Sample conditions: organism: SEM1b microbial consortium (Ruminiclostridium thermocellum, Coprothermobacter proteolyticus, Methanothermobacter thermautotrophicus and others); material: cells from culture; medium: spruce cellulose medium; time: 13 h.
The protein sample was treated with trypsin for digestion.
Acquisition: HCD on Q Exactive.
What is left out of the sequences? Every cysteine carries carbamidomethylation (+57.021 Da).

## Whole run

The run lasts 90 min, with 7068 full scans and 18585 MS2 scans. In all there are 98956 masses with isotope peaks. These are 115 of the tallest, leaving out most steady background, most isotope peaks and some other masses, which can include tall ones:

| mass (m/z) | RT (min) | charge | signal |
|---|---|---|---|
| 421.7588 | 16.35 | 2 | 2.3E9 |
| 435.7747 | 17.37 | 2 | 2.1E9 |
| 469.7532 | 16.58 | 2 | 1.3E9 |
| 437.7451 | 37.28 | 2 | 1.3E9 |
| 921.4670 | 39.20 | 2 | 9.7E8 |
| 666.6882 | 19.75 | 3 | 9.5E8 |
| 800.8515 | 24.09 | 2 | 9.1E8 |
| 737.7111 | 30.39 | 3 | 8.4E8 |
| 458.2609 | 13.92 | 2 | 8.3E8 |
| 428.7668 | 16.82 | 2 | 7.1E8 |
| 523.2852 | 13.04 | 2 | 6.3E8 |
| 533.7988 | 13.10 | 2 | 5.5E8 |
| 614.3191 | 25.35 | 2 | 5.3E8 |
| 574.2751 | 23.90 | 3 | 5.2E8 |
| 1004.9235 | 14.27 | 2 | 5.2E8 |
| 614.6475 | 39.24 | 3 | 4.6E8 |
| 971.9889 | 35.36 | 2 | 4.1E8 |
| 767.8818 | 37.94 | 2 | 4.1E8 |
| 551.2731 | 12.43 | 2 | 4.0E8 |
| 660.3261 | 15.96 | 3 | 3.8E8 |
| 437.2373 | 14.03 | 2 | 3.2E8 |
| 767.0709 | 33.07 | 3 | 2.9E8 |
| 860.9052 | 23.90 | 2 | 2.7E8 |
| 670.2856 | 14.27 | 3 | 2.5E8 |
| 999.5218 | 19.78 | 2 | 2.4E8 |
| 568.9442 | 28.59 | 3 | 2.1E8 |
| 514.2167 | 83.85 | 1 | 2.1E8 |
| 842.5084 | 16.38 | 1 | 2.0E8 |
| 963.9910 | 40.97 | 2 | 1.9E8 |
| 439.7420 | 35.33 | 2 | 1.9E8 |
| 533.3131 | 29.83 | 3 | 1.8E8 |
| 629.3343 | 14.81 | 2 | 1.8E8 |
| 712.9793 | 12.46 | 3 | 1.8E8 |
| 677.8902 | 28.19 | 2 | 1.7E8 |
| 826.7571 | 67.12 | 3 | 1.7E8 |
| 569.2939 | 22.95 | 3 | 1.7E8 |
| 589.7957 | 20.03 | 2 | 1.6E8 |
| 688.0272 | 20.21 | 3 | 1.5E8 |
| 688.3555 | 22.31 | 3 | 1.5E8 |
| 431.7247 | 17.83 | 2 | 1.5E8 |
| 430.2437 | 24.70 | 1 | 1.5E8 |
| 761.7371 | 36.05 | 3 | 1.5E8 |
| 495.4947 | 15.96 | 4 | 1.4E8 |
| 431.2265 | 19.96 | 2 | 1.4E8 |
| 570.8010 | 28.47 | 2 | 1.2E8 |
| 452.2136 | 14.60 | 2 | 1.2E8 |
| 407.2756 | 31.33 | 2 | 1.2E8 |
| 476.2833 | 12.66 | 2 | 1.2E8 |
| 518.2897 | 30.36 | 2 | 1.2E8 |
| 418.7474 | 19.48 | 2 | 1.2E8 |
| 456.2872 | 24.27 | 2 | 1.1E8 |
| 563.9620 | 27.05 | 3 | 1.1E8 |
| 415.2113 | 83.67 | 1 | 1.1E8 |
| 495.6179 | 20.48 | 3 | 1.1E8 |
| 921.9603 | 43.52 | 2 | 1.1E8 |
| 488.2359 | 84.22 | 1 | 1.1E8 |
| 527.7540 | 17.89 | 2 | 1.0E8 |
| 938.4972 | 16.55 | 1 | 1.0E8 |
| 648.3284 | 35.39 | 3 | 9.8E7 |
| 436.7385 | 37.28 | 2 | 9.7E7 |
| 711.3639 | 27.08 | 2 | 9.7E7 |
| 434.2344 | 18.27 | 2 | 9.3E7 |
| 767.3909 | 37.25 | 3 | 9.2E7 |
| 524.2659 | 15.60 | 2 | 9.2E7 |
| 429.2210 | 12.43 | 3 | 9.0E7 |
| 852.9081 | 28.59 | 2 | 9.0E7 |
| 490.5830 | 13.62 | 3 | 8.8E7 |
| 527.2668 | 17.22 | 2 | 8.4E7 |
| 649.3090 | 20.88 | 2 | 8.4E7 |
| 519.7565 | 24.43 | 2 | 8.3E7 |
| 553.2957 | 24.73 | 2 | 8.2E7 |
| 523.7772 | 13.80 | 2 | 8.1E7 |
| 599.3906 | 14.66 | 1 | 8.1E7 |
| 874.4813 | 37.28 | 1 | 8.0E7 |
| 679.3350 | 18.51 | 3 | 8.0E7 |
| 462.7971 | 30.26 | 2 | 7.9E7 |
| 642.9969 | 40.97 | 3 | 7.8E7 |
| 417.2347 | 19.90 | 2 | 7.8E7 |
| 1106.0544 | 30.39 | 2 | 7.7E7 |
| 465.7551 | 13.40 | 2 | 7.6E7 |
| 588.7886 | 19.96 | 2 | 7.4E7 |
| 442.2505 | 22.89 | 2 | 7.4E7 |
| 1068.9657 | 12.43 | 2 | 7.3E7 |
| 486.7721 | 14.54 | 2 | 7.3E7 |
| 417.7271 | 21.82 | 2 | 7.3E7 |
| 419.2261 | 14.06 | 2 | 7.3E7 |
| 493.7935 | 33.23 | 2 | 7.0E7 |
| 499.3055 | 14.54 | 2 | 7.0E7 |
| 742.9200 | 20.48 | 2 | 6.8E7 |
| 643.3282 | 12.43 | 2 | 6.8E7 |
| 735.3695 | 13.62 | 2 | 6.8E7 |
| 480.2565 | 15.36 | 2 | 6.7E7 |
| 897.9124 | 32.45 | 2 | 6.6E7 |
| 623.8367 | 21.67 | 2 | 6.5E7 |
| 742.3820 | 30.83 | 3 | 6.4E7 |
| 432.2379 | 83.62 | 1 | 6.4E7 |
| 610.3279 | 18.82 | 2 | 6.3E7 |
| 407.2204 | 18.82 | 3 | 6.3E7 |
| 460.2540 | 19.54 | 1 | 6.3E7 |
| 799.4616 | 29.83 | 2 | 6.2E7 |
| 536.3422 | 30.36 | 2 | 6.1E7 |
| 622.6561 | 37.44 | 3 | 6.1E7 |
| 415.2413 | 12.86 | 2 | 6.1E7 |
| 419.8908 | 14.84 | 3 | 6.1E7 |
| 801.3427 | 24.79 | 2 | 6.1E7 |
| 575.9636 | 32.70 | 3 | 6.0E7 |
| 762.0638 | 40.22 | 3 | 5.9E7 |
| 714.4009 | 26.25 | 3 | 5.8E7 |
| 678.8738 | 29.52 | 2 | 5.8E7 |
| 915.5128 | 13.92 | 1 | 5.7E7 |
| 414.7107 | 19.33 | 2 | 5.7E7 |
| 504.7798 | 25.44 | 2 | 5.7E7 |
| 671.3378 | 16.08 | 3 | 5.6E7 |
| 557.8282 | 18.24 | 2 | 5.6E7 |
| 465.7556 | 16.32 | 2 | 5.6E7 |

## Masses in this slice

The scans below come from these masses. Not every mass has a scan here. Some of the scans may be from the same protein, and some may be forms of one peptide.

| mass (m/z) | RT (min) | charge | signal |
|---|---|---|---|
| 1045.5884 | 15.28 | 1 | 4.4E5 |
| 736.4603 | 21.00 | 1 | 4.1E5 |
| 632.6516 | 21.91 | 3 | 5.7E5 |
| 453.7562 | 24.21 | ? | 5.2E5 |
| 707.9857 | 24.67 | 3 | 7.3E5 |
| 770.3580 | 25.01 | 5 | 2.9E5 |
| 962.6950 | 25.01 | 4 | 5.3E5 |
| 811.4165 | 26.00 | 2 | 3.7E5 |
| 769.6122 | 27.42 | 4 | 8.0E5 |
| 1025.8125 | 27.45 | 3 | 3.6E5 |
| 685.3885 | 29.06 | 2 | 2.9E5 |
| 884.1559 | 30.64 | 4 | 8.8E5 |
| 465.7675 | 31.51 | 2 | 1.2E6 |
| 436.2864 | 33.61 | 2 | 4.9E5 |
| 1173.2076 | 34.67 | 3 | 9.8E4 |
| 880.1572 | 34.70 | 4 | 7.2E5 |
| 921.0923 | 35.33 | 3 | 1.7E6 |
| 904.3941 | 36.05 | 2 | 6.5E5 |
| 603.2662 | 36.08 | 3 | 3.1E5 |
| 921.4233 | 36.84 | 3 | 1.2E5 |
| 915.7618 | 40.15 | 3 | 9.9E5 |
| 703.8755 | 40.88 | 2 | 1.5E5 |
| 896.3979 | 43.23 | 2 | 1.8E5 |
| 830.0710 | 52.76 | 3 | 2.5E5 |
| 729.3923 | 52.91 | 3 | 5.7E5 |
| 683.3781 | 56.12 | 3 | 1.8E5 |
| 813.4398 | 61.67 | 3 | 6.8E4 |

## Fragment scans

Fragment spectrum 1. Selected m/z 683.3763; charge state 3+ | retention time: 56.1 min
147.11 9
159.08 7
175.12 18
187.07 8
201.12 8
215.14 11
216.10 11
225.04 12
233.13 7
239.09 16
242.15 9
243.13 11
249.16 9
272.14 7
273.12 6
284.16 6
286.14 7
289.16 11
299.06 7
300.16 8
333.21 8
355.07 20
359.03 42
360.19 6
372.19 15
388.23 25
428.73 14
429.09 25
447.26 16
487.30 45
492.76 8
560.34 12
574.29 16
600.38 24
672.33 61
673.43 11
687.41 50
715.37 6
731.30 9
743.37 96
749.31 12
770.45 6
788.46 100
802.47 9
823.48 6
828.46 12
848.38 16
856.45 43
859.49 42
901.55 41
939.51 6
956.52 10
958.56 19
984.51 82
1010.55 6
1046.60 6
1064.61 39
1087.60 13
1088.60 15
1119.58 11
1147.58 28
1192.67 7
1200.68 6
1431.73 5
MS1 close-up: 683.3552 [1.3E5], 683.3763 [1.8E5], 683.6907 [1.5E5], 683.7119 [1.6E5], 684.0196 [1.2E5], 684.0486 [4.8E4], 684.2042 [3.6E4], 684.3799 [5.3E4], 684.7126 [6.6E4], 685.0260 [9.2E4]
Top hit: RGETLDALQYLTSLVVNR (confidence 99%)
Fragment matches: 159.08 is internal GE-CO; 175.12 is y1; 187.07 is internal GE; 201.12 is internal SL; 215.14 is internal TL; 242.15 is internal LQ; 272.14 is y2-NH3; 289.16 is y2; 300.16 is internal LDA; 372.19 is b7++; 388.23 is y3; 428.73 is b8++; 487.30 is y4; 492.76 is b9++; 574.29 is b10++; 600.38 is y5; 672.33 is b6; 687.41 is y6; 715.37 is a7; 743.37 is b7; 770.45 is y7-H2O; 788.46 is y7; 828.46 is a8; 856.45 is b8; 901.55 is y8; 956.52 is a9; 984.51 is b9; 1046.60 is y9-H2O; 1064.61 is y9; 1119.58 is a10; 1147.58 is b10; 1192.67 is y10
Looks chimeric with: SQGVETM(ox)VLEVGELLNSVK/3 at m/z 683.35, with 147.11 is y1; 216.10 is b2; 273.12 is b3; 333.21 is y3; 447.26 is y4; 560.34 is y5; 673.43 is y6; 749.31 is b7; 802.47 is y7; 848.38 is b8; 859.49 is y8; 958.56 is y9; 1087.60 is y10; 1200.68 is y11

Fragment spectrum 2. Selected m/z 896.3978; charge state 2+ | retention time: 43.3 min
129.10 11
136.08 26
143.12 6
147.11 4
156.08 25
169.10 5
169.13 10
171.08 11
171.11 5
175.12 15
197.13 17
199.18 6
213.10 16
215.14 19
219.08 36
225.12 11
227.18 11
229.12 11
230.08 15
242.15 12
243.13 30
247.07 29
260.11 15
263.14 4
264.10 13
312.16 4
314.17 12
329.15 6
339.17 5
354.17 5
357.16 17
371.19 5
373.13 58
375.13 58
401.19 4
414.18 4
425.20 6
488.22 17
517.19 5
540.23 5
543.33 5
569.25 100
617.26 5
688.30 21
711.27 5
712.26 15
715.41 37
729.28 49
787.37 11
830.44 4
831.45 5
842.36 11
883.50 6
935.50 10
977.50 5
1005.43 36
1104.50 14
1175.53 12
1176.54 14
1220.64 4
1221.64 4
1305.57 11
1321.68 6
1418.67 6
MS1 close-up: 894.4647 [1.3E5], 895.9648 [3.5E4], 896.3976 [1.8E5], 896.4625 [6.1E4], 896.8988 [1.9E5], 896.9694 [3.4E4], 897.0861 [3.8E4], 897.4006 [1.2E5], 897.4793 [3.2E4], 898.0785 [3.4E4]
Top hit: DMQLEAVYICPVCGH (confidence 99%)
Fragment matches: 136.08 is immonium Y; 143.12 is internal AV-CO; 156.08 is y1; 169.13 is internal PV-CO; 171.11 is internal AV; 197.13 is internal PV; 213.10 is y2; 215.14 is internal LE-CO; 219.08 is a2; 225.12 is internal LE-H2O; 242.15 is internal QL; 243.13 is internal LE; 247.07 is b2; 260.11 is internal MQ; 263.14 is internal VY; 314.17 is internal LEA; 357.16 is internal CPV; 371.19 is internal QLE; 373.13 is y3; 375.13 is b3; 414.18 is internal PVCG; 488.22 is b4; 517.19 is internal CPVC; 569.25 is y5; 617.26 is b5; 688.30 is b6; 729.28 is y6; 787.37 is b7; 842.36 is y7; 1005.43 is y8; 1104.50 is y9; 1175.53 is y10; 1176.54 is y10 M+1

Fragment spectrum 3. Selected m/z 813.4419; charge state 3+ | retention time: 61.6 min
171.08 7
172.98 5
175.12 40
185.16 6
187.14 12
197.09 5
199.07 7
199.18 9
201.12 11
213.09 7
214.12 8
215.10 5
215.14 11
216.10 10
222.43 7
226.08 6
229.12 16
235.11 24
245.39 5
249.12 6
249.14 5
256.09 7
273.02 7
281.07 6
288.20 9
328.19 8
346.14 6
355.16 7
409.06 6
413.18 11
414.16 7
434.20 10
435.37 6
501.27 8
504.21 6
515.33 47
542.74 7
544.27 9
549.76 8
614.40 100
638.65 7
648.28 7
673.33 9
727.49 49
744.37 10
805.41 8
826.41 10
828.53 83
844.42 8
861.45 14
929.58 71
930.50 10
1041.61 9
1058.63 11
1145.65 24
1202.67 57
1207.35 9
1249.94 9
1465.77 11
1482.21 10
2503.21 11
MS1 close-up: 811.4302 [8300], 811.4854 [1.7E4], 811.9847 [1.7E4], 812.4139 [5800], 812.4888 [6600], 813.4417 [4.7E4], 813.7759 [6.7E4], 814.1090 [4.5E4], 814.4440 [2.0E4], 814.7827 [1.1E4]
Top hit: LSQNTFAVIDFGSETTIVNILR (confidence 90%)
Fragment matches: 175.12 is y1; 187.14 is internal TI-CO; 201.12 is b2; 214.12 is internal VN; 215.14 is internal TI; 216.10 is internal SQ; 229.12 is internal ID; 249.12 is internal TF; 288.20 is y2; 328.19 is internal VID; 434.20 is internal NTFA; 515.33 is y4; 544.27 is b5; 614.40 is y5; 673.33 is b6-H2O; 727.49 is y6; 744.37 is b7-H2O; 828.53 is y7; 844.42 is b8-NH3; 861.45 is b8; 929.58 is y8; 1058.63 is y9; 1145.65 is y10; 1202.67 is y11

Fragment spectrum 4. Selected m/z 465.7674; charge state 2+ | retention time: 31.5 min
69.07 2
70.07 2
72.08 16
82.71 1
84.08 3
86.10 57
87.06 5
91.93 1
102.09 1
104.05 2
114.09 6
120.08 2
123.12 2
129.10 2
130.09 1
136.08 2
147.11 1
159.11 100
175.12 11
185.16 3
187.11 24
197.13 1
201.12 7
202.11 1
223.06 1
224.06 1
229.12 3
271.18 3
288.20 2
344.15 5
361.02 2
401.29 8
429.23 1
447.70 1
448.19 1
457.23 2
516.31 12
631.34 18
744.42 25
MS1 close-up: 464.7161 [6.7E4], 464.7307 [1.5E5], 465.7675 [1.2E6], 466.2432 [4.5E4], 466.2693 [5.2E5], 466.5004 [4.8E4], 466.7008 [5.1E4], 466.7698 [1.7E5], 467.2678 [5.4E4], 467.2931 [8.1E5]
Top hit: SVIDDIIR (confidence 99%)
Fragment matches: 72.08 is immonium V; 86.10 is immonium L/I; 159.11 is a2; 175.12 is y1; 187.11 is b2; 201.12 is internal ID-CO; 229.12 is internal ID; 271.18 is y2-NH3; 288.20 is y2; 344.15 is internal IDD; 401.29 is y3; 457.23 is internal IDDI; 516.31 is y4; 631.34 is y5; 744.42 is y6

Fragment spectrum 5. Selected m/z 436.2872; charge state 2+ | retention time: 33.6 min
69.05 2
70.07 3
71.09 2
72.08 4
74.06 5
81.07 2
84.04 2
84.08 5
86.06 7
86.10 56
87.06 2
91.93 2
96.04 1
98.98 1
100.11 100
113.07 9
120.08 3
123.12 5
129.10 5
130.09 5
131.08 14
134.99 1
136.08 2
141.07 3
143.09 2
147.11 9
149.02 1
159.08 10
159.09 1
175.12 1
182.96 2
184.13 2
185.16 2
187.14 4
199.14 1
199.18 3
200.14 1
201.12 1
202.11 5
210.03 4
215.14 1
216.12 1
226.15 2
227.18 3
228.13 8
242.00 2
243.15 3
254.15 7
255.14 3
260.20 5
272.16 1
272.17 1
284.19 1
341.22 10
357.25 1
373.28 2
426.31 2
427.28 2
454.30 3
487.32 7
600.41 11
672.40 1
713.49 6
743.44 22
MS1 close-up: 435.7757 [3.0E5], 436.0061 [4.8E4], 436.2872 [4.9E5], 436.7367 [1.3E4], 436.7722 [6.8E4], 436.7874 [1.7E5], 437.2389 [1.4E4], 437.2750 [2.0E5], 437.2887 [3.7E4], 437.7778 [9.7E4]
Top hit: GTLLNLLK (confidence 90%)
Fragment matches: 74.06 is immonium T; 84.08 is immonium K-NH3; 86.10 is immonium L/I; 87.06 is immonium N; 129.10 is y1-H2O; 130.09 is y1-NH3; 131.08 is a2; 141.07 is b2-H2O; 147.11 is y1; 159.08 is b2; 254.15 is b3-H2O; 260.20 is y2; 272.16 is b3; 341.22 is internal LLN; 357.25 is y6++; 373.28 is y3; 427.28 is p-H2O++; 454.30 is internal LLNL; 487.32 is y4; 600.41 is y5; 713.49 is y6

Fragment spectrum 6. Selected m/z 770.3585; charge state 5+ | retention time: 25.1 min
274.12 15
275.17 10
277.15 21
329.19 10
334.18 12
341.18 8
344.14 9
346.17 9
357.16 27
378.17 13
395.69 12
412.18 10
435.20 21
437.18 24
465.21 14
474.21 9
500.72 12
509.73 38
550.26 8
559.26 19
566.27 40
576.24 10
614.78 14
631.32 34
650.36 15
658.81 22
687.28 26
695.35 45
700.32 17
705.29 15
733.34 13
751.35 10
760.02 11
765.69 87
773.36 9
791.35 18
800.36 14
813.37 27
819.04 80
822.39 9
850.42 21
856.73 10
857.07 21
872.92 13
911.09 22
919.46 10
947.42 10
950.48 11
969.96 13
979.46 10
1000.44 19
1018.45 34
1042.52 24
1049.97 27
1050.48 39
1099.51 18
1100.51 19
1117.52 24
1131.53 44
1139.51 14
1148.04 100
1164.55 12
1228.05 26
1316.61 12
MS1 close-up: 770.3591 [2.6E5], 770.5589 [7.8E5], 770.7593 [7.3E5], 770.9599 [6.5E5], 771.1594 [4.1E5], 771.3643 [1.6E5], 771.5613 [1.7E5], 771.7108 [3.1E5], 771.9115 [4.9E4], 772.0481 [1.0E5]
Top hit: EGKDM(ox)QLEAVYICPVCGHTVLDNAPDKCPVCGAK (confidence 99%)
Fragment matches: 274.12 is internal IC; 275.17 is y3; 277.15 is internal YI; 334.18 is internal AVY; 341.18 is internal PDK; 344.14 is b6-H2O++; 357.16 is internal CPV; 412.18 is b4-H2O; 435.20 is y4; 437.18 is internal YIC; 465.21 is b8-H2O++; 474.21 is b8++; 500.72 is b9-H2O++; 509.73 is b9++; 550.26 is b10-H2O++; 559.26 is b10++; 566.27 is y10++; 631.32 is y6; 658.81 is y12++; 687.28 is b6-H2O; 700.32 is y19+++; 705.29 is b6; 733.34 is y20+++; 765.69 is y21+++; 791.35 is y7; 800.36 is b7-H2O; 819.04 is y22+++; 822.39 is y15++; 856.73 is y23+++; 857.07 is y23+++ M+1; 872.92 is y16++; 911.09 is y24+++; 919.46 is y8; 947.42 is b8; 969.96 is y18++; 1000.44 is b9-H2O; 1018.45 is b9; 1049.97 is y19++; 1050.48 is y19++ M+1; 1099.51 is y20++; 1117.52 is b10; 1131.53 is y10; 1148.04 is y21++; 1228.05 is y22++; 1316.61 is y12

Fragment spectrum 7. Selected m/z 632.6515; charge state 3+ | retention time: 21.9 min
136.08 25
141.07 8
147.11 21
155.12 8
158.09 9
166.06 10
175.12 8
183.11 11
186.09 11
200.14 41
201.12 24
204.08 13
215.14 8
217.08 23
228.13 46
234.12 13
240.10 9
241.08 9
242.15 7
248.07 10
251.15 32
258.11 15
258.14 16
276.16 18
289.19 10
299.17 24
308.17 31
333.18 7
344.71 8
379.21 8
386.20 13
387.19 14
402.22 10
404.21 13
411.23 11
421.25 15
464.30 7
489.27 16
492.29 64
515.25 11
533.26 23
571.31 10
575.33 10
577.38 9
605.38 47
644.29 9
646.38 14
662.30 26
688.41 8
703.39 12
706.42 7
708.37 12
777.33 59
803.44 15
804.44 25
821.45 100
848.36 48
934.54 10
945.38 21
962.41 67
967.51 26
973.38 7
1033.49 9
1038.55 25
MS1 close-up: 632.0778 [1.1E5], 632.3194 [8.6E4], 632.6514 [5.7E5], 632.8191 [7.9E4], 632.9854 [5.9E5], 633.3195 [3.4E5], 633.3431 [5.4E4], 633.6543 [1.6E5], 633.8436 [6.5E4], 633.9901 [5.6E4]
Top hit: IHGLALTDINADEEQEK (confidence 99%)
Fragment matches: 147.11 is y1; 158.09 is internal NA-CO; 186.09 is internal NA; 200.14 is internal IN-CO; 215.14 is internal LT; 217.08 is internal TD; 228.13 is internal IN; 240.10 is internal EQ-H2O; 242.15 is internal GLA; 251.15 is b2; 258.11 is internal EQ; 258.14 is y2-H2O; 276.16 is y2; 299.17 is internal INA; 308.17 is b3; 344.71 is b7-H2O++; 379.21 is internal HGLA; 386.20 is y3-H2O; 387.19 is y3-NH3; 402.22 is b8-H2O++; 404.21 is y3; 411.23 is b8++; 421.25 is b4; 464.30 is a5; 492.29 is b5; 515.25 is y4-H2O; 533.26 is y4; 577.38 is a6; 605.38 is b6; 644.29 is y5-H2O; 662.30 is y5; 688.41 is b7-H2O; 706.42 is b7; 777.33 is y6; 803.44 is b8-H2O; 821.45 is b8; 848.36 is y7; 934.54 is b9; 945.38 is y8-NH3; 962.41 is y8

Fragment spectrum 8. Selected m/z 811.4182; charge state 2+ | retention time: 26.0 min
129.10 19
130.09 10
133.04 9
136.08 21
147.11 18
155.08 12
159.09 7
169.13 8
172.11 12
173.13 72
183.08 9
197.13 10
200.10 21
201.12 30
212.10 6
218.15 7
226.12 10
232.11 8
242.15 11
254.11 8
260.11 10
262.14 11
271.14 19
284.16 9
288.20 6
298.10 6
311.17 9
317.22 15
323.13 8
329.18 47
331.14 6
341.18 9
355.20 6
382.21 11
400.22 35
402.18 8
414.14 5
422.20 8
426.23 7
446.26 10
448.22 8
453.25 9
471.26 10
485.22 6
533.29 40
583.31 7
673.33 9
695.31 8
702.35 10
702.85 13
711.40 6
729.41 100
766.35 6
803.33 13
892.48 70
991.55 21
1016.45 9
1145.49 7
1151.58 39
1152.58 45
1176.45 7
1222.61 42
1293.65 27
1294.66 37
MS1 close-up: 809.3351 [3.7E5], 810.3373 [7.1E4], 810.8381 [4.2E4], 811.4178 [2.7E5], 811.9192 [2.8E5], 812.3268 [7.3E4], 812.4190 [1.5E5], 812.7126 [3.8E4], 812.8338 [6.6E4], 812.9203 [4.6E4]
Top hit: SLQAACVYPVSEGLK (confidence 99%)
Fragment matches: 129.10 is y1-H2O; 130.09 is y1-NH3; 133.04 is immonium C(cam); 136.08 is immonium Y; 147.11 is y1; 169.13 is internal PV-CO; 172.11 is internal QA-CO; 173.13 is a2; 197.13 is internal PV; 200.10 is internal QA; 201.12 is b2; 232.11 is internal CV-CO; 242.15 is internal LQ; 260.11 is internal CV; 271.14 is internal QAA; 284.16 is internal PVS; 311.17 is b3-H2O; 317.22 is y3; 329.18 is b3; 331.14 is internal ACV; 382.21 is b4-H2O; 400.22 is b4; 402.18 is internal AACV; 446.26 is y4; 453.25 is b5-H2O; 471.26 is b5; 533.29 is y5; 583.31 is internal PVSEGL; 702.35 is y13-H2O++; 702.85 is y13-H2O++ M+1; 711.40 is y7-H2O; 729.41 is y7; 892.48 is y8; 991.55 is y9; 1151.58 is y10; 1152.58 is y10 M+1; 1222.61 is y11; 1293.65 is y12; 1294.66 is y12 M+1

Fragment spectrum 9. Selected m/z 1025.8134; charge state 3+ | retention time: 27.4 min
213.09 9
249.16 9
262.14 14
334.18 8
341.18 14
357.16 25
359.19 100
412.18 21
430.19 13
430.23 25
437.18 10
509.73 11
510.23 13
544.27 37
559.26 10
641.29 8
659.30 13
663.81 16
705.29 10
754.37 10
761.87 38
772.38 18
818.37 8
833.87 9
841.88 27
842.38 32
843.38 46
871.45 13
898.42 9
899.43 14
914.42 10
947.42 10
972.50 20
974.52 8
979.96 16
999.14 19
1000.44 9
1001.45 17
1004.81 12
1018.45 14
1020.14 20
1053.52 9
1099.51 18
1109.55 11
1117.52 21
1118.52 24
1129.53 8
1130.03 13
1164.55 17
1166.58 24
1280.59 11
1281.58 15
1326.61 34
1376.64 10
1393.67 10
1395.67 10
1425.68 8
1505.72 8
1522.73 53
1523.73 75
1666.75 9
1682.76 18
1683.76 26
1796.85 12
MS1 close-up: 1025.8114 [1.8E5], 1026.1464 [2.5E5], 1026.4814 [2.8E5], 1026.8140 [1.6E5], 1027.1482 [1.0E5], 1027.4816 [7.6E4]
Against scan 6, this peptide measures about 772.34 Da lighter. The peaks in common include scan 6's b6, b8, b9, b9++, b10 and b10++. Shifted by that mass, divided by the ion's charge: that scan's y10 to 359.19 (y3 here), y12 to 544.27 (y5 here), y19++ to 663.81 (y12++ here), y21++ to 761.87 (y14++ here), y22++ to 841.88 (y15++ here).
Top hit: EGKDM(ox)QLEAVYICPVCGHTVLDNAPDK (confidence 99%)
Fragment matches: 213.09 is internal PD; 262.14 is y2; 334.18 is internal AVY; 341.18 is y3-H2O; 357.16 is internal CPV; 359.19 is y3; 412.18 is b4-H2O; 430.19 is b4; 430.23 is y4; 437.18 is internal YIC; 509.73 is b9++; 510.23 is b9++ M+1; 544.27 is y5; 559.26 is b10++; 641.29 is y6-H2O; 659.30 is y6; 663.81 is y12++; 705.29 is b6; 754.37 is y7-H2O; 761.87 is y14++; 772.38 is y7; 818.37 is b7; 841.88 is y15++; 842.38 is y15++ M+1; 871.45 is y8; 898.42 is y16++; 947.42 is b8; 972.50 is y9; 979.96 is y17++; 1000.44 is b9-H2O; 1018.45 is b9; 1020.14 is p-NH3+++; 1053.52 is b10-CH4SO; 1099.51 is b10-H2O; 1109.55 is y10; 1117.52 is b10; 1118.52 is b10 M+1; 1129.53 is y20++; 1130.03 is y20++ M+1; 1166.58 is y11; 1280.59 is b11; 1281.58 is b11 M+1; 1326.61 is y12; 1376.64 is b12-NH3; 1393.67 is b12; 1425.68 is y13; 1522.73 is y14; 1523.73 is y14 M+1; 1682.76 is y15; 1683.76 is y15 M+1

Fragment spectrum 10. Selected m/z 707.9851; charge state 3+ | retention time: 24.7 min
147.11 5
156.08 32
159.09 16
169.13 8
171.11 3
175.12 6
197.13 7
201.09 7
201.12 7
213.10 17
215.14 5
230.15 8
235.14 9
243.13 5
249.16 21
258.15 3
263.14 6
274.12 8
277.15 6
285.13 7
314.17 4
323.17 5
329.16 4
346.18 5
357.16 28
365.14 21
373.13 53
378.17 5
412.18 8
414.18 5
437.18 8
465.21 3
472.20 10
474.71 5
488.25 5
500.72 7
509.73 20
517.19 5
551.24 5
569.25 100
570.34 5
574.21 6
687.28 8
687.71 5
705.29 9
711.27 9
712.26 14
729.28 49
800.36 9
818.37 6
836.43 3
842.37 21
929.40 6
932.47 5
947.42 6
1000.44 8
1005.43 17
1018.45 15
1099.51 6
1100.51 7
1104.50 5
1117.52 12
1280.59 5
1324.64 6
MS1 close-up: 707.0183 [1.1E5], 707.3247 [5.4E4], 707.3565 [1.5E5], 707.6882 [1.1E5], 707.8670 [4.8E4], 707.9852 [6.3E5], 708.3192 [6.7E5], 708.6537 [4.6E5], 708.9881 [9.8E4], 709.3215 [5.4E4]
Compared with scan 9, the neutral mass is about 953.48 Da lighter. The peaks in common include that scan's b6, b7, b8, b9, b9++, b10 and b11. Shifted by that mass, divided by the ion's charge: scan 9's y11 to 213.10 (y2 here), y12 to 373.13 (y3 here), y13 to 472.20 (y4 here), y14 to 569.25 (y5 here), y14++ to 285.13 (y5++ here).
Top hit: EGKDM(ox)QLEAVYICPVCGH (confidence 99%)
Fragment matches: 156.08 is y1; 169.13 is internal PV-CO; 171.11 is internal AV; 197.13 is internal PV; 201.09 is internal EA; 213.10 is y2; 215.14 is internal LE-CO; 235.14 is internal VY-CO; 243.13 is internal LE; 249.16 is internal YI-CO; 263.14 is internal VY; 274.12 is internal IC; 277.15 is internal YI; 285.13 is y5++; 314.17 is internal LEA; 357.16 is internal CPV; 365.14 is y6++; 373.13 is y3; 412.18 is b4-H2O; 414.18 is internal PVCG; 437.18 is internal YIC; 465.21 is b8-H2O++; 472.20 is y4; 500.72 is b9-H2O++; 509.73 is b9++; 517.19 is internal CPVC; 569.25 is y5; 687.28 is b6-H2O; 705.29 is b6; 729.28 is y6; 800.36 is b7-H2O; 818.37 is b7; 842.37 is y7; 929.40 is b8-H2O; 947.42 is b8; 1000.44 is b9-H2O; 1005.43 is y8; 1018.45 is b9; 1099.51 is b10-H2O; 1100.51 is b10-H2O M+1; 1104.50 is y9; 1117.52 is b10; 1280.59 is b11

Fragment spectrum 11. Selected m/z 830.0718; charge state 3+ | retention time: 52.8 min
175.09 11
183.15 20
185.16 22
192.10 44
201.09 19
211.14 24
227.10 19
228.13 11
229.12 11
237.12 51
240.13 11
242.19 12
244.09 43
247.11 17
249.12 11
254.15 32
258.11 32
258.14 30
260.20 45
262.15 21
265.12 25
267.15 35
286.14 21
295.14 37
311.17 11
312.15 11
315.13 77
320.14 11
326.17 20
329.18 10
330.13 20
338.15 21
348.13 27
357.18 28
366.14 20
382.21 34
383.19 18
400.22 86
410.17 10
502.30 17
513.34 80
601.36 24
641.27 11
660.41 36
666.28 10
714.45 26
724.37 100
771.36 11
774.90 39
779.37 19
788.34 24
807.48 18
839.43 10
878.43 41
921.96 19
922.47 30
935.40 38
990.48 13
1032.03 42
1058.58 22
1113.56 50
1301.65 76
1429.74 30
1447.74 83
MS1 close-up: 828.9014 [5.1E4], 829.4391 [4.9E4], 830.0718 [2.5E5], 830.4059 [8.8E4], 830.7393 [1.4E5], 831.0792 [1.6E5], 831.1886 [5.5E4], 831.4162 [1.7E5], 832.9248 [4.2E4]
Top hit: not identified

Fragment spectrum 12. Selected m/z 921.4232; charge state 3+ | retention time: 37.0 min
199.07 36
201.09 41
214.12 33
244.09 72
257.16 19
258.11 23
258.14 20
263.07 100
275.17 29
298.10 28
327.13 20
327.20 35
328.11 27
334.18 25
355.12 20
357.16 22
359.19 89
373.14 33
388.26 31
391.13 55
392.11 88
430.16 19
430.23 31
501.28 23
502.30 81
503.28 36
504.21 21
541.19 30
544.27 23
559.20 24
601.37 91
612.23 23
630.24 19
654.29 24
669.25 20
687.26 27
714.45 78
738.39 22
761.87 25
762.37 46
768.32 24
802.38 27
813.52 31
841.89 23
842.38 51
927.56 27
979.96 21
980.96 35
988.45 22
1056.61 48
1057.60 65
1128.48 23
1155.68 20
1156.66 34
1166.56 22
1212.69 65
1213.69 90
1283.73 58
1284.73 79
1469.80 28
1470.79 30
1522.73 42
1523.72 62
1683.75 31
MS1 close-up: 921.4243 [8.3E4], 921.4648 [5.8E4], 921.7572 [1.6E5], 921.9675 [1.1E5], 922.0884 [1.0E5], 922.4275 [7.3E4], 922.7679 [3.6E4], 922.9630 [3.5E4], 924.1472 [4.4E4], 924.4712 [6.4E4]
Top hit: DM(ox)QLEAVYICPVCGHTVLDNAPDK at M+1 (confidence 80%); alternatively DM(ox)Q(deam)LEAVYICPVCGHTVLDNAPDK (confidence 5%)
A deamidated peptide is hard to tell from a heavier isotope of the unmodified one.
Fragment matches for the first candidate: 199.07 is b2-CH4SO; 263.07 is b2; 327.13 is b3-CH4SO; 359.19 is y3; 391.13 is b3; 430.23 is y4; 504.21 is b4; 544.27 is y5; 687.26 is b6-NH3; 761.87 is y14++; 762.37 is y14++ M+1; 841.89 is y15++; 842.38 is y15++ M+1; 979.96 is y17++; 1522.73 is y14

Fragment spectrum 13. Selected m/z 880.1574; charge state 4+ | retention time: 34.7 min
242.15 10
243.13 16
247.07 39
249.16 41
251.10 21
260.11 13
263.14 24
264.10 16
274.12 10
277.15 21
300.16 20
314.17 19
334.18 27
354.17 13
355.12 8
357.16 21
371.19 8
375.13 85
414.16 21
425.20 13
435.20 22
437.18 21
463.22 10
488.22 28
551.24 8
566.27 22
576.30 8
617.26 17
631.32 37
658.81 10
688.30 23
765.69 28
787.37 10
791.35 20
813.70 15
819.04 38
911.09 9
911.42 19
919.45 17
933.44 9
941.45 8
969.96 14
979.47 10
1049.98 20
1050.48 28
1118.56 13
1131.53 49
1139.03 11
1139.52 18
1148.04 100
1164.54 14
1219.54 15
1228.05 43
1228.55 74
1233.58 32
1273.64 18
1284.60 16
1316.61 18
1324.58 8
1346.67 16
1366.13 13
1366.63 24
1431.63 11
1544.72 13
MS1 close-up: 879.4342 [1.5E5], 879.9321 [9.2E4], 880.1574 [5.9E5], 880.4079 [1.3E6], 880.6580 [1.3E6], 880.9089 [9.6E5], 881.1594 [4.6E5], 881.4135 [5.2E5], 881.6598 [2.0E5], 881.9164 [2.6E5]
Compared with scan 2, the neutral mass is about 1725.82 Da heavier. Shared peaks include that scan's b2, b3, b4, b5, b6 and b7.
Top hit: DMQLEAVYICPVCGHTVLDNAPDKCPVCGAK (confidence 99%)
Fragment matches: 242.15 is internal QL; 243.13 is internal LE; 247.07 is b2; 249.16 is internal YI-CO; 260.11 is internal MQ; 263.14 is internal VY; 274.12 is internal IC; 277.15 is internal YI; 300.16 is internal EAV; 314.17 is internal LEA; 334.18 is internal AVY; 357.16 is internal CPV; 371.19 is internal QLE; 375.13 is b3; 435.20 is y4; 437.18 is internal YIC; 463.22 is internal EAVY; 488.22 is b4; 551.24 is internal PVCGH; 566.27 is y10++; 617.26 is b5; 631.32 is y6; 658.81 is y12++; 688.30 is b6; 765.69 is y21+++; 787.37 is b7; 791.35 is y7; 819.04 is y22+++; 911.09 is y24+++; 911.42 is y24+++ M+1; 919.45 is y8; 941.45 is y17++; 969.96 is y18++; 1049.98 is y19++; 1050.48 is y19++ M+1; 1131.53 is y10; 1139.03 is y21-H2O++; 1139.52 is y21-NH3++; 1148.04 is y21++; 1219.54 is y22-NH3++; 1228.05 is y22++; 1228.55 is y22++ M+1; 1284.60 is y23++; 1316.61 is y12; 1366.13 is y24++; 1366.63 is y24++ M+1; 1431.63 is y13; 1544.72 is y14

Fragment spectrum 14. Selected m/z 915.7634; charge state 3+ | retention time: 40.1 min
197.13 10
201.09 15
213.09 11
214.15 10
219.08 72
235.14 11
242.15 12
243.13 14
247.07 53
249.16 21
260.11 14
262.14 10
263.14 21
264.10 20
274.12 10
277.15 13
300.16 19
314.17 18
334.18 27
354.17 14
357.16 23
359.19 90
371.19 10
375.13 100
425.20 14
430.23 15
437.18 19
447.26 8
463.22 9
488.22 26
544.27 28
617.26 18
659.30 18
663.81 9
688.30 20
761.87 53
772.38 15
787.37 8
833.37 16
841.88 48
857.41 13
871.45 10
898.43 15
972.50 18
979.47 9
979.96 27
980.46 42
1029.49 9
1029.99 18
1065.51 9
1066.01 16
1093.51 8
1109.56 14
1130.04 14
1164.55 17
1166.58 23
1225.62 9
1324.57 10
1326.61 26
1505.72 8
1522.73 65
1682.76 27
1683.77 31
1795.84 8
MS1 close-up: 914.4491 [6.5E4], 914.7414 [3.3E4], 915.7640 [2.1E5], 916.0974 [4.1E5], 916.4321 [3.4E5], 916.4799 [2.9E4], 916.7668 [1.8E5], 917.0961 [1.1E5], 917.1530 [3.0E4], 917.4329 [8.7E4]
Compared with scan 13, this peptide measures about 772.33 Da lighter. Shared peaks include scan 13's b2, b3, b4, b5, b6 and b7. Moved by the same mass, divided by the ion's charge: scan 13's y10 to 359.19 (y3 here), y12 to 544.27 (y5 here), y13 to 659.30 (y6 here), y14 to 772.38 (y7 here), y19++ to 663.81 (y12++ here).
Top hit: DMQLEAVYICPVCGHTVLDNAPDK (confidence 99%)
Fragment matches: 197.13 is internal PV; 201.09 is internal EA; 213.09 is internal PD; 214.15 is internal QL-CO; 219.08 is a2; 235.14 is internal VY-CO; 242.15 is internal QL; 243.13 is internal LE; 247.07 is b2; 249.16 is internal YI-CO; 260.11 is internal MQ; 262.14 is y2; 263.14 is internal VY; 274.12 is internal IC; 277.15 is internal YI; 300.16 is internal EAV; 314.17 is internal LEA; 334.18 is internal AVY; 357.16 is internal CPV; 359.19 is y3; 371.19 is internal QLE; 375.13 is b3; 430.23 is y4; 437.18 is internal YIC; 447.26 is internal AVYI; 463.22 is internal EAVY; 488.22 is b4; 544.27 is y5; 617.26 is b5; 659.30 is y6; 663.81 is y12++; 688.30 is b6; 761.87 is y14++; 772.38 is y7; 787.37 is b7; 833.37 is y15-NH3++; 841.88 is y15++; 871.45 is y8; 898.43 is y16++; 972.50 is y9; 979.96 is y17++; 980.46 is y17++ M+1; 1029.49 is y18++; 1029.99 is y18++ M+1; 1109.56 is y10; 1166.58 is y11; 1326.61 is y12; 1505.72 is y14-NH3; 1522.73 is y14; 1682.76 is y15; 1683.77 is y15 M+1; 1795.84 is y16

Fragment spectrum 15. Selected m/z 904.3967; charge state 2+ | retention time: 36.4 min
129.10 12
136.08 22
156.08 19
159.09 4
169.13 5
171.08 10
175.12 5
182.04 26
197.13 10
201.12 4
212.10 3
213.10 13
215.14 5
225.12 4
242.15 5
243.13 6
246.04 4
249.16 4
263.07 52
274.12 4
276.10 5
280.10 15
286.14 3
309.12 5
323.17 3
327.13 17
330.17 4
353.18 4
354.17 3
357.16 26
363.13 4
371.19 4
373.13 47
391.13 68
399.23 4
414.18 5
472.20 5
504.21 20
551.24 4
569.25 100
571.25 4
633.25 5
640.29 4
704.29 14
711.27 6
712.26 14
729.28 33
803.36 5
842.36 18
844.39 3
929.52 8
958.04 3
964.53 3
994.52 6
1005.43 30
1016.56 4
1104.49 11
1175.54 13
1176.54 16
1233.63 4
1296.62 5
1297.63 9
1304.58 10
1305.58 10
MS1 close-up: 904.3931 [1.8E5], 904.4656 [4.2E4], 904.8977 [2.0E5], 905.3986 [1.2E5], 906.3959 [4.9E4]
Relative to scan 2, the neutral mass is about 16.00 Da heavier. The peaks in common include scan 2's y2, y3, y5, y6, y7, y8, y9 and y10. Moved by the same mass: that scan's b2 to 263.07, b3 to 391.13, b4 to 504.21, b5 to 633.25, b6 to 704.29.
Top hit: DM(ox)QLEAVYICPVCGH (confidence 99%)
Fragment matches: 136.08 is immonium Y; 156.08 is y1; 169.13 is internal PV-CO; 197.13 is internal PV; 213.10 is y2; 215.14 is internal LE-CO; 225.12 is internal LE-H2O; 242.15 is internal QL; 243.13 is internal LE; 263.07 is b2; 274.12 is internal IC; 276.10 is internal M(ox)Q; 327.13 is b3-CH4SO; 353.18 is internal QLE-H2O; 357.16 is internal CPV; 363.13 is a3; 371.19 is internal QLE; 373.13 is y3; 391.13 is b3; 414.18 is internal PVCG; 472.20 is y4; 504.21 is b4; 569.25 is y5; 633.25 is b5; 640.29 is b6-CH4SO; 704.29 is b6; 729.28 is y6; 803.36 is b7; 842.36 is y7; 1005.43 is y8; 1104.49 is y9; 1175.54 is y10; 1176.54 is y10 M+1; 1304.58 is y11; 1305.58 is y11 M+1

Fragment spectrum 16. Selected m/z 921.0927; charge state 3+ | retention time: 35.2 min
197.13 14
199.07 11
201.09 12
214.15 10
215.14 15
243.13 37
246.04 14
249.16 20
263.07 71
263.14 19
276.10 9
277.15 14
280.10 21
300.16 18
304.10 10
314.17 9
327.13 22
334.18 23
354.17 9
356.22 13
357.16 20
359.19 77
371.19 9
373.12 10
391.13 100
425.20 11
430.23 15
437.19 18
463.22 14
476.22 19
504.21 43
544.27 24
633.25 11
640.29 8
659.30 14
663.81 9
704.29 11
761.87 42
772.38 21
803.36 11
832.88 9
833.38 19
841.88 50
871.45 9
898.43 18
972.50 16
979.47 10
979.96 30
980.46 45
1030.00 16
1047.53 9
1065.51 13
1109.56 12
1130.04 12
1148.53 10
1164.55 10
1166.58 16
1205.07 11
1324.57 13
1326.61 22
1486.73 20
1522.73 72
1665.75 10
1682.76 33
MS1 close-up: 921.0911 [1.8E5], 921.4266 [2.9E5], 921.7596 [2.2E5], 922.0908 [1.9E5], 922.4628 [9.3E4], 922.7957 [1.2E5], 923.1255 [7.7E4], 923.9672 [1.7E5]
Compared with scan 14, the neutral mass is about 15.99 Da heavier. Shared peaks include that scan's y12, y12++, y14, y14++, y15, y15++, y16++ and y17++. Moved by the same mass: that scan's b2 to 263.07, b3 to 391.13, b4 to 504.21, b5 to 633.25, b6 to 704.29.
Top hit: DM(ox)QLEAVYICPVCGHTVLDNAPDK (confidence 99%)
Fragment matches: 197.13 is internal PV; 199.07 is b2-CH4SO; 201.09 is internal EA; 215.14 is internal LE-CO; 243.13 is internal LE; 249.16 is internal YI-CO; 263.07 is b2; 263.14 is internal VY; 276.10 is internal M(ox)Q; 277.15 is internal YI; 300.16 is internal EAV; 314.17 is internal LEA; 327.13 is b3-CH4SO; 334.18 is internal AVY; 357.16 is internal CPV; 359.19 is y3; 371.19 is internal QLE; 373.12 is b3-H2O; 391.13 is b3; 430.23 is y4; 437.19 is internal YIC; 463.22 is internal EAVY; 476.22 is a4; 504.21 is b4; 544.27 is y5; 633.25 is b5; 640.29 is b6-CH4SO; 659.30 is y6; 663.81 is y12++; 704.29 is b6; 761.87 is y14++; 772.38 is y7; 803.36 is b7; 832.88 is y15-H2O++; 833.38 is y15-NH3++; 841.88 is y15++; 871.45 is y8; 898.43 is y16++; 972.50 is y9; 979.96 is y17++; 980.46 is y17++ M+1; 1109.56 is y10; 1166.58 is y11; 1326.61 is y12; 1522.73 is y14; 1665.75 is y15-NH3; 1682.76 is y15

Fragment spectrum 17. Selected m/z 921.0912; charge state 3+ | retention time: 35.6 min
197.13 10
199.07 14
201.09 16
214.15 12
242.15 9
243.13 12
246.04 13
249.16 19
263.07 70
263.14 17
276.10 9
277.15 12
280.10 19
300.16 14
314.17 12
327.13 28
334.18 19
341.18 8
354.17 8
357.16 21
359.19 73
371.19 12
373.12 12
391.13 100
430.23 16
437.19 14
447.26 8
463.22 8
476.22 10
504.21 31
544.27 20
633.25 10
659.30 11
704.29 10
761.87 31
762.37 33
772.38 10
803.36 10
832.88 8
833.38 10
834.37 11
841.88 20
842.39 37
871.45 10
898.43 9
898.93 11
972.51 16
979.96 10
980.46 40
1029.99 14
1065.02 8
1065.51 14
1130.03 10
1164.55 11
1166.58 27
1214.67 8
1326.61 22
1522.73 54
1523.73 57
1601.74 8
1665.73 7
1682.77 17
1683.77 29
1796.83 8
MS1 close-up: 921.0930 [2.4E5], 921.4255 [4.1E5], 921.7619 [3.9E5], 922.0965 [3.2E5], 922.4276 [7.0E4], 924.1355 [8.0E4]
Same precursor as scan 16 and at about the same time. Recurring here: scan 16's y11, y12, y14, y14++, y15, y15++, y16++ and y17++.
Top hit: DM(ox)QLEAVYICPVCGHTVLDNAPDK (confidence 99%)
Fragment matches: 197.13 is internal PV; 199.07 is b2-CH4SO; 201.09 is internal EA; 214.15 is internal QL-CO; 242.15 is internal QL; 243.13 is internal LE; 249.16 is internal YI-CO; 263.07 is b2; 263.14 is internal VY; 276.10 is internal M(ox)Q; 277.15 is internal YI; 300.16 is internal EAV; 314.17 is internal LEA; 327.13 is b3-CH4SO; 334.18 is internal AVY; 341.18 is y3-H2O; 357.16 is internal CPV; 359.19 is y3; 371.19 is internal QLE; 373.12 is b3-H2O; 391.13 is b3; 430.23 is y4; 437.19 is internal YIC; 447.26 is internal AVYI; 463.22 is internal EAVY; 476.22 is a4; 504.21 is b4; 544.27 is y5; 633.25 is b5; 659.30 is y6; 704.29 is b6; 761.87 is y14++; 762.37 is y14++ M+1; 772.38 is y7; 803.36 is b7; 832.88 is y15-H2O++; 833.38 is y15-NH3++; 841.88 is y15++; 842.39 is y15++ M+1; 871.45 is y8; 898.43 is y16++; 898.93 is y16++ M+1; 972.51 is y9; 979.96 is y17++; 1065.02 is y19++; 1065.51 is y19++ M+1; 1166.58 is y11; 1326.61 is y12; 1522.73 is y14; 1523.73 is y14 M+1; 1665.73 is y15-NH3; 1682.77 is y15; 1683.77 is y15 M+1

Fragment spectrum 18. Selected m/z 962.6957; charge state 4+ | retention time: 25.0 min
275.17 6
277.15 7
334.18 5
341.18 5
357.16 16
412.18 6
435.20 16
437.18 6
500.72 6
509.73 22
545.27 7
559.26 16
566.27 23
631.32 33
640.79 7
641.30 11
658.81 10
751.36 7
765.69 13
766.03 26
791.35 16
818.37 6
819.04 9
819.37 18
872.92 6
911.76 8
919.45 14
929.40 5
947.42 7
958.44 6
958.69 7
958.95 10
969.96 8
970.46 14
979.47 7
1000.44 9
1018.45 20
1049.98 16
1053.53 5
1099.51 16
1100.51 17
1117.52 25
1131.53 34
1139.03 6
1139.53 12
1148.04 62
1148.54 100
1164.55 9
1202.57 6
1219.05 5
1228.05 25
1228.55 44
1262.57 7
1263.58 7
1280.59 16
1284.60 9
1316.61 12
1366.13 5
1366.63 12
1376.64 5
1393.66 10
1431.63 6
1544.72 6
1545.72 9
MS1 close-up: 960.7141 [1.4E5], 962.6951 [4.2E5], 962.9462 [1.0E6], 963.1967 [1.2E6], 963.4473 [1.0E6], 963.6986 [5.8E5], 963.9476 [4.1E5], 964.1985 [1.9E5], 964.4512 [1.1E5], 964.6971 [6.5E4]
The same neutral mass as scan 6, at another charge and at about the same time. Recurring here: that scan's y16++, y18++, y19++, y20++, y21++, y21+++, y22++ and y22+++.
Top hit: EGKDM(ox)QLEAVYICPVCGHTVLDNAPDKCPVCGAK (confidence 99%)
Fragment matches: 275.17 is y3; 277.15 is internal YI; 334.18 is internal AVY; 341.18 is internal PDK; 357.16 is internal CPV; 412.18 is b4-H2O; 435.20 is y4; 437.18 is internal YIC; 500.72 is b9-H2O++; 509.73 is b9++; 559.26 is b10++; 566.27 is y10++; 631.32 is y6; 640.79 is b11++; 641.30 is b11++ M+1; 658.81 is y12++; 765.69 is y21+++; 766.03 is y21+++ M+1; 791.35 is y7; 818.37 is b7; 819.04 is y22+++; 819.37 is y22+++ M+1; 872.92 is y16++; 919.45 is y8; 929.40 is b8-H2O; 947.42 is b8; 958.44 is p-NH3++++; 958.69 is p-NH3++++ M+1; 958.95 is p-NH3++++ M+2; 969.96 is y18++; 970.46 is y18++ M+1; 1000.44 is b9-H2O; 1018.45 is b9; 1049.98 is y19++; 1053.53 is b10-CH4SO; 1099.51 is y20++; 1117.52 is b10; 1131.53 is y10; 1139.03 is y21-H2O++; 1139.53 is y21-NH3++; 1148.04 is y21++; 1148.54 is y21++ M+1; 1202.57 is y11; 1219.05 is y22-H2O++; 1228.05 is y22++; 1228.55 is y22++ M+1; 1262.57 is b11-H2O; 1263.58 is b11-H2O M+1; 1280.59 is b11; 1284.60 is y23++; 1316.61 is y12; 1366.13 is y24++; 1366.63 is y24++ M+1; 1376.64 is b12-NH3; 1393.66 is b12; 1431.63 is y13; 1544.72 is y14; 1545.72 is y14 M+1

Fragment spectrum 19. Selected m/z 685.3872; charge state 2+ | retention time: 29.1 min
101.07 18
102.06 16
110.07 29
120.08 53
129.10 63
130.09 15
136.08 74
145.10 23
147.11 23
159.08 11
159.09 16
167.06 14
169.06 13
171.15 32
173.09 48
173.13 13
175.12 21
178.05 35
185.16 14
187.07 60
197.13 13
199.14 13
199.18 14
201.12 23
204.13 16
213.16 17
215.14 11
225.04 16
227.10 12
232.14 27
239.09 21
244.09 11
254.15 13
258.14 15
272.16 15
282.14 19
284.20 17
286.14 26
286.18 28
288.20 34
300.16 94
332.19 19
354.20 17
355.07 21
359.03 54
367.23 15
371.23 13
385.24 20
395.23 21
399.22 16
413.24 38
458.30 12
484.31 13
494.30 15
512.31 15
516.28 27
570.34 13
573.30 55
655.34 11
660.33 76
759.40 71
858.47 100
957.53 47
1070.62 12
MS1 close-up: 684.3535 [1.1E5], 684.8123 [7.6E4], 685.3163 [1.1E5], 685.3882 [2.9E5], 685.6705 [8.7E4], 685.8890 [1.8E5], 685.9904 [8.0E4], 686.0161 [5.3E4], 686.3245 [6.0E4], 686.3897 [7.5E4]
Top hit: EGLLVVVSGPSGAGK (confidence 99%)
Fragment matches: 102.06 is a1; 129.10 is y1-H2O; 130.09 is y1-NH3; 147.11 is y1; 159.08 is a2; 169.06 is b2-H2O; 171.15 is internal VV-CO; 185.16 is internal LV-CO; 187.07 is b2; 199.14 is internal VV; 204.13 is y2; 213.16 is internal LV; 258.14 is y3-NH3; 272.16 is a3; 282.14 is b3-H2O; 284.20 is internal GLL; 286.18 is internal VVS; 300.16 is b3; 332.19 is y4; 385.24 is a4; 395.23 is b4-H2O; 413.24 is b4; 484.31 is a5; 494.30 is b5-H2O; 512.31 is b5; 516.28 is y6; 573.30 is y7; 660.33 is y8; 759.40 is y9; 858.47 is y10; 957.53 is y11; 1070.62 is y12

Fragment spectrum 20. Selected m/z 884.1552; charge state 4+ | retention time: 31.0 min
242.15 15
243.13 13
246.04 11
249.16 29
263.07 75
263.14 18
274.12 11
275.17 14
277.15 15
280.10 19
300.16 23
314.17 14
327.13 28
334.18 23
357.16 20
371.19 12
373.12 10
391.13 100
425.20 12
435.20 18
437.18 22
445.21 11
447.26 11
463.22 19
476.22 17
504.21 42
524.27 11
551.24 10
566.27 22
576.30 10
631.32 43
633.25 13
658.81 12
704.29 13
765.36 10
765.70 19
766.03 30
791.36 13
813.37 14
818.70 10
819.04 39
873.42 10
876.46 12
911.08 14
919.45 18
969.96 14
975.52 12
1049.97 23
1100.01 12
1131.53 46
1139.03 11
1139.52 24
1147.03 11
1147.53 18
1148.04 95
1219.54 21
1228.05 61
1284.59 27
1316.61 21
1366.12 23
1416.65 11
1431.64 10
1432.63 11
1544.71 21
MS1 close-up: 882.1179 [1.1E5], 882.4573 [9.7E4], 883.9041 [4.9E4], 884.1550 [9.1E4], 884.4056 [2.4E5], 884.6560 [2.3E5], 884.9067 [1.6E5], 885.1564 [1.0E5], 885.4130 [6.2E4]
Compared with scan 13, the neutral mass is about 15.99 Da heavier. Shared peaks include scan 13's y19++, y21++, y21+++, y22++, y22+++, y23++, y24++ and y24+++. Shifted by that mass: scan 13's b2 to 263.07, b3 to 391.13, b4 to 504.21, b5 to 633.25, b6 to 704.29.
Top hit: DM(ox)QLEAVYICPVCGHTVLDNAPDKCPVCGAK (confidence 99%)
Fragment matches: 242.15 is internal QL; 243.13 is internal LE; 249.16 is internal YI-CO; 263.07 is b2; 263.14 is internal VY; 274.12 is internal IC; 275.17 is y3; 277.15 is internal YI; 300.16 is internal EAV; 314.17 is internal LEA; 327.13 is b3-CH4SO; 334.18 is internal AVY; 357.16 is internal CPV; 371.19 is internal QLE; 373.12 is b3-H2O; 391.13 is b3; 435.20 is y4; 437.18 is internal YIC; 447.26 is internal AVYI; 463.22 is internal EAVY; 476.22 is a4; 504.21 is b4; 551.24 is internal PVCGH; 566.27 is y10++; 631.32 is y6; 633.25 is b5; 658.81 is y12++; 704.29 is b6; 765.70 is y21+++; 766.03 is y21+++ M+1; 791.36 is y7; 819.04 is y22+++; 911.08 is y24+++; 919.45 is y8; 969.96 is y18++; 1049.97 is y19++; 1131.53 is y10; 1139.03 is y21-H2O++; 1139.52 is y21-NH3++; 1148.04 is y21++; 1219.54 is y22-NH3++; 1228.05 is y22++; 1284.59 is y23++; 1316.61 is y12; 1366.12 is y24++; 1431.64 is y13; 1544.71 is y14

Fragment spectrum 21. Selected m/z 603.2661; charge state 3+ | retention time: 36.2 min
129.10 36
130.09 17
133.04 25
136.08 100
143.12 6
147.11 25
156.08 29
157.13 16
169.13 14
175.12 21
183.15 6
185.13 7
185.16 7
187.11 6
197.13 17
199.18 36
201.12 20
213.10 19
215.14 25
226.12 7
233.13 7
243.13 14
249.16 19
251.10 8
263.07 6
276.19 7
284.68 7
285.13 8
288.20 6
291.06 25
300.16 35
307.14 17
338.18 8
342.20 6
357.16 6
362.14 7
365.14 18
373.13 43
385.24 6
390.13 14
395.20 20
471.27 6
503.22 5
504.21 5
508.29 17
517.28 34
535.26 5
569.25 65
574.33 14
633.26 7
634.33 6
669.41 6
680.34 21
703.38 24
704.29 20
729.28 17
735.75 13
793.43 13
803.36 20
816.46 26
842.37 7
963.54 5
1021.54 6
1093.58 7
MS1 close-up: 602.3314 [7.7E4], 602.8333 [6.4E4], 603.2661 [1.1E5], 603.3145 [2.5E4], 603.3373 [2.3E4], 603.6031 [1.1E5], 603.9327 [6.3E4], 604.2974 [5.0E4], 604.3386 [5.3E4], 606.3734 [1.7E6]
The same neutral mass as scan 15, in a different charge state and at about the same time. Recurring here: scan 15's b6, b7, y1, y2, y3, y5, y6 and y7.
Top hit: DM(ox)QLEAVYICPVCGH (confidence 99%)
Fragment matches: 133.04 is immonium C(cam); 136.08 is immonium Y; 156.08 is y1; 213.10 is y2; 263.07 is b2; 285.13 is y5++; 300.16 is internal EAV; 357.16 is internal CPV; 365.14 is y6++; 373.13 is y3; 503.22 is y8++; 504.21 is b4; 569.25 is y5; 633.26 is b5; 704.29 is b6; 729.28 is y6; 803.36 is b7; 842.37 is y7

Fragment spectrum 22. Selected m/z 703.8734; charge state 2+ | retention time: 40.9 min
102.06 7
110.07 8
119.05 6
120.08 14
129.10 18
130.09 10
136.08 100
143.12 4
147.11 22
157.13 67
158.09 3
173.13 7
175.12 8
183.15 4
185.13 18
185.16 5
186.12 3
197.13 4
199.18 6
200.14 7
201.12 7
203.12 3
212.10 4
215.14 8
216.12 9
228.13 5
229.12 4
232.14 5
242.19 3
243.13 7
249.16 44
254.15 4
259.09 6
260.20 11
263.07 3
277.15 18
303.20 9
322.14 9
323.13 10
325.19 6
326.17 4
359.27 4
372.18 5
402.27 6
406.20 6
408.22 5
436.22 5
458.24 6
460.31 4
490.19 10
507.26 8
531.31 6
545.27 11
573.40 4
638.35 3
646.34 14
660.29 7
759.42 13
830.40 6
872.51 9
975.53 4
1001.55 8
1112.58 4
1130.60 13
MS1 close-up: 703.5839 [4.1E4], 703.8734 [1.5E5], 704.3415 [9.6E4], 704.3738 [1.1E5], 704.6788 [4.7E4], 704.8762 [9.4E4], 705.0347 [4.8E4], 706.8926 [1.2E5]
Top hit: IEDIESM(ox)LSILK (confidence 25%); alternatively TVAQEMIM(ox)AGLVK (confidence 15%); alternatively TVAQEM(ox)IMAGLVK (confidence 10%)
Fragment matches for the first candidate: 102.06 is immonium E; 129.10 is y1-H2O; 130.09 is y1-NH3; 147.11 is y1; 215.14 is a2; 242.19 is y2-H2O; 243.13 is b2; 260.20 is y2; 460.31 is y4; 573.40 is y5; 872.51 is y8-CH4SO

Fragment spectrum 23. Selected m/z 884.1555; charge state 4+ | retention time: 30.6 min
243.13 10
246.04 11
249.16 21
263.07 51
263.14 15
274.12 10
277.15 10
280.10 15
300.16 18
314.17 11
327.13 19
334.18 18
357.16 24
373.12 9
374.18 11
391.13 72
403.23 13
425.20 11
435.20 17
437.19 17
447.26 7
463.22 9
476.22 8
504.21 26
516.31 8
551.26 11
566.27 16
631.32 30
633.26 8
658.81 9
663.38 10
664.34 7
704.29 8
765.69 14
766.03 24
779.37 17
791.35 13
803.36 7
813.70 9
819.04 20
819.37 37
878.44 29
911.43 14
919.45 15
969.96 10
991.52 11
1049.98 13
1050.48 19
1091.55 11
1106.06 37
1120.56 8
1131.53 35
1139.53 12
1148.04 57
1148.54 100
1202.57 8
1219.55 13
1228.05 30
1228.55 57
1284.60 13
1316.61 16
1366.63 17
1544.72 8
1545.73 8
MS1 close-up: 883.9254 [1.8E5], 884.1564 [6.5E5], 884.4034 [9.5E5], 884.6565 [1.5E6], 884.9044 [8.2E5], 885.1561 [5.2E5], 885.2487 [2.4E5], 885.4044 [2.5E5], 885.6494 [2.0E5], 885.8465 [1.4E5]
The same precursor as scan 20 and at about the same time. Shared peaks include that scan's y14, y18++, y19++, y21++, y21+++, y22++, y22+++ and y23++.
Top hit: DM(ox)QLEAVYICPVCGHTVLDNAPDKCPVCGAK (confidence 99%)
Fragment matches: 243.13 is internal LE; 249.16 is internal YI-CO; 263.07 is b2; 263.14 is internal VY; 274.12 is internal IC; 277.15 is internal YI; 300.16 is internal EAV; 314.17 is internal LEA; 327.13 is b3-CH4SO; 334.18 is internal AVY; 357.16 is internal CPV; 373.12 is b3-H2O; 391.13 is b3; 435.20 is y4; 437.19 is internal YIC; 447.26 is internal AVYI; 463.22 is internal EAVY; 476.22 is a4; 504.21 is b4; 566.27 is y10++; 631.32 is y6; 633.26 is b5; 658.81 is y12++; 704.29 is b6; 765.69 is y21+++; 766.03 is y21+++ M+1; 791.35 is y7; 803.36 is b7; 819.04 is y22+++; 819.37 is y22+++ M+1; 919.45 is y8; 969.96 is y18++; 1049.98 is y19++; 1050.48 is y19++ M+1; 1131.53 is y10; 1139.53 is y21-NH3++; 1148.04 is y21++; 1148.54 is y21++ M+1; 1202.57 is y11; 1219.55 is y22-NH3++; 1228.05 is y22++; 1228.55 is y22++ M+1; 1284.60 is y23++; 1316.61 is y12; 1544.72 is y14; 1545.73 is y14 M+1

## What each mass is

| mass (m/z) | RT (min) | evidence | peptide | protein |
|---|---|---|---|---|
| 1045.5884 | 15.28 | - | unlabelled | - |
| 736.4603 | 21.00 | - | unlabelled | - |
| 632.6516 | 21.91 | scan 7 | IHGLALTDINADEEQEK | Type IV pilus assembly protein PilM (A3DIV6) |
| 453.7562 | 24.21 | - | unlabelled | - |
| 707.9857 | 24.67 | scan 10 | EGKDM(ox)QLEAVYICPVCGH | Rubrerythrin (A3DGB3) |
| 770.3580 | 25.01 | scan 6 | EGKDM(ox)QLEAVYICPVCGHTVLDNAPDKCPVCGAK | Rubrerythrin (A3DGB3) |
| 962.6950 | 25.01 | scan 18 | EGKDM(ox)QLEAVYICPVCGHTVLDNAPDKCPVCGAK | Rubrerythrin (A3DGB3) |
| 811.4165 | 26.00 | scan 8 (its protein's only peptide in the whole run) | SLQAACVYPVSEGLK | Fe only hydrogenase 1 (L7VMG5) (rests on one peptide) |
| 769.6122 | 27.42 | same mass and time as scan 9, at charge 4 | EGKDM(ox)QLEAVYICPVCGHTVLDNAPDK | Rubrerythrin (A3DGB3) |
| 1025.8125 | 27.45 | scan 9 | EGKDM(ox)QLEAVYICPVCGHTVLDNAPDK | Rubrerythrin (A3DGB3) |
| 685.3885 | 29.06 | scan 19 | EGLLVVVSGPSGAGK | gmk |
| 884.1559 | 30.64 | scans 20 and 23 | DM(ox)QLEAVYICPVCGHTVLDNAPDKCPVCGAK | Rubrerythrin (A3DGB3) |
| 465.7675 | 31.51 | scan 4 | SVIDDIIR | Type IV pilus assembly protein PilM (A3DIV6) |
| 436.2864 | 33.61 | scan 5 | GTLLNLLK | gmk |
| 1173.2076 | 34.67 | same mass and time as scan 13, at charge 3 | DMQLEAVYICPVCGHTVLDNAPDKCPVCGAK | Rubrerythrin (A3DGB3) |
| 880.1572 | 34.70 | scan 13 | DMQLEAVYICPVCGHTVLDNAPDKCPVCGAK | Rubrerythrin (A3DGB3) |
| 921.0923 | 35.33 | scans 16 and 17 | DM(ox)QLEAVYICPVCGHTVLDNAPDK | Rubrerythrin (A3DGB3) |
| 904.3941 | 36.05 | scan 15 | DM(ox)QLEAVYICPVCGH | Rubrerythrin (A3DGB3) |
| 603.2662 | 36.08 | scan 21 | DM(ox)QLEAVYICPVCGH | Rubrerythrin (A3DGB3) |
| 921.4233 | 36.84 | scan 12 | DM(ox)QLEAVYICPVCGHTVLDNAPDK at M+1 (uncertain) | Rubrerythrin (A3DGB3) |
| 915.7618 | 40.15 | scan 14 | DMQLEAVYICPVCGHTVLDNAPDK | Rubrerythrin (A3DGB3) |
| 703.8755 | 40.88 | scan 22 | IEDIESM(ox)LSILK (only a guess) | - |
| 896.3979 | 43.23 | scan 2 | DMQLEAVYICPVCGH | Rubrerythrin (A3DGB3) |
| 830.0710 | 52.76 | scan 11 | unlabelled | - |
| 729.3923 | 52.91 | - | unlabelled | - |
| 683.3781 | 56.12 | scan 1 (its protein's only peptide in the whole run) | RGETLDALQYLTSLVVNR | khpB (rests on one peptide) |
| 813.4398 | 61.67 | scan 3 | LSQNTFAVIDFGSETTIVNILR | Type IV pilus assembly protein PilM (A3DIV6) |

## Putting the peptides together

- Scans 2, 6, 9, 10, 12, 13, 14, 15, 16, 17, 18, 20, 21 and 23: 6 peptides of Rubrerythrin (Cthe_1771, A3DGB3, Acetivibrio thermocellus). These scans cover residues 144-177 of its 184 residues.
- Scans 3, 4 and 7: 3 peptides of Type IV pilus assembly protein PilM (Cthe_2686, A3DIV6, Acetivibrio thermocellus). These scans cover residues 200-221, 259-275 and 282-289 of its 367 residues.
- Scans 5 and 19: 2 peptides of Guanylate kinase (gmk, A3DF18, Acetivibrio thermocellus). These scans cover residues 4-26 of its 203 residues.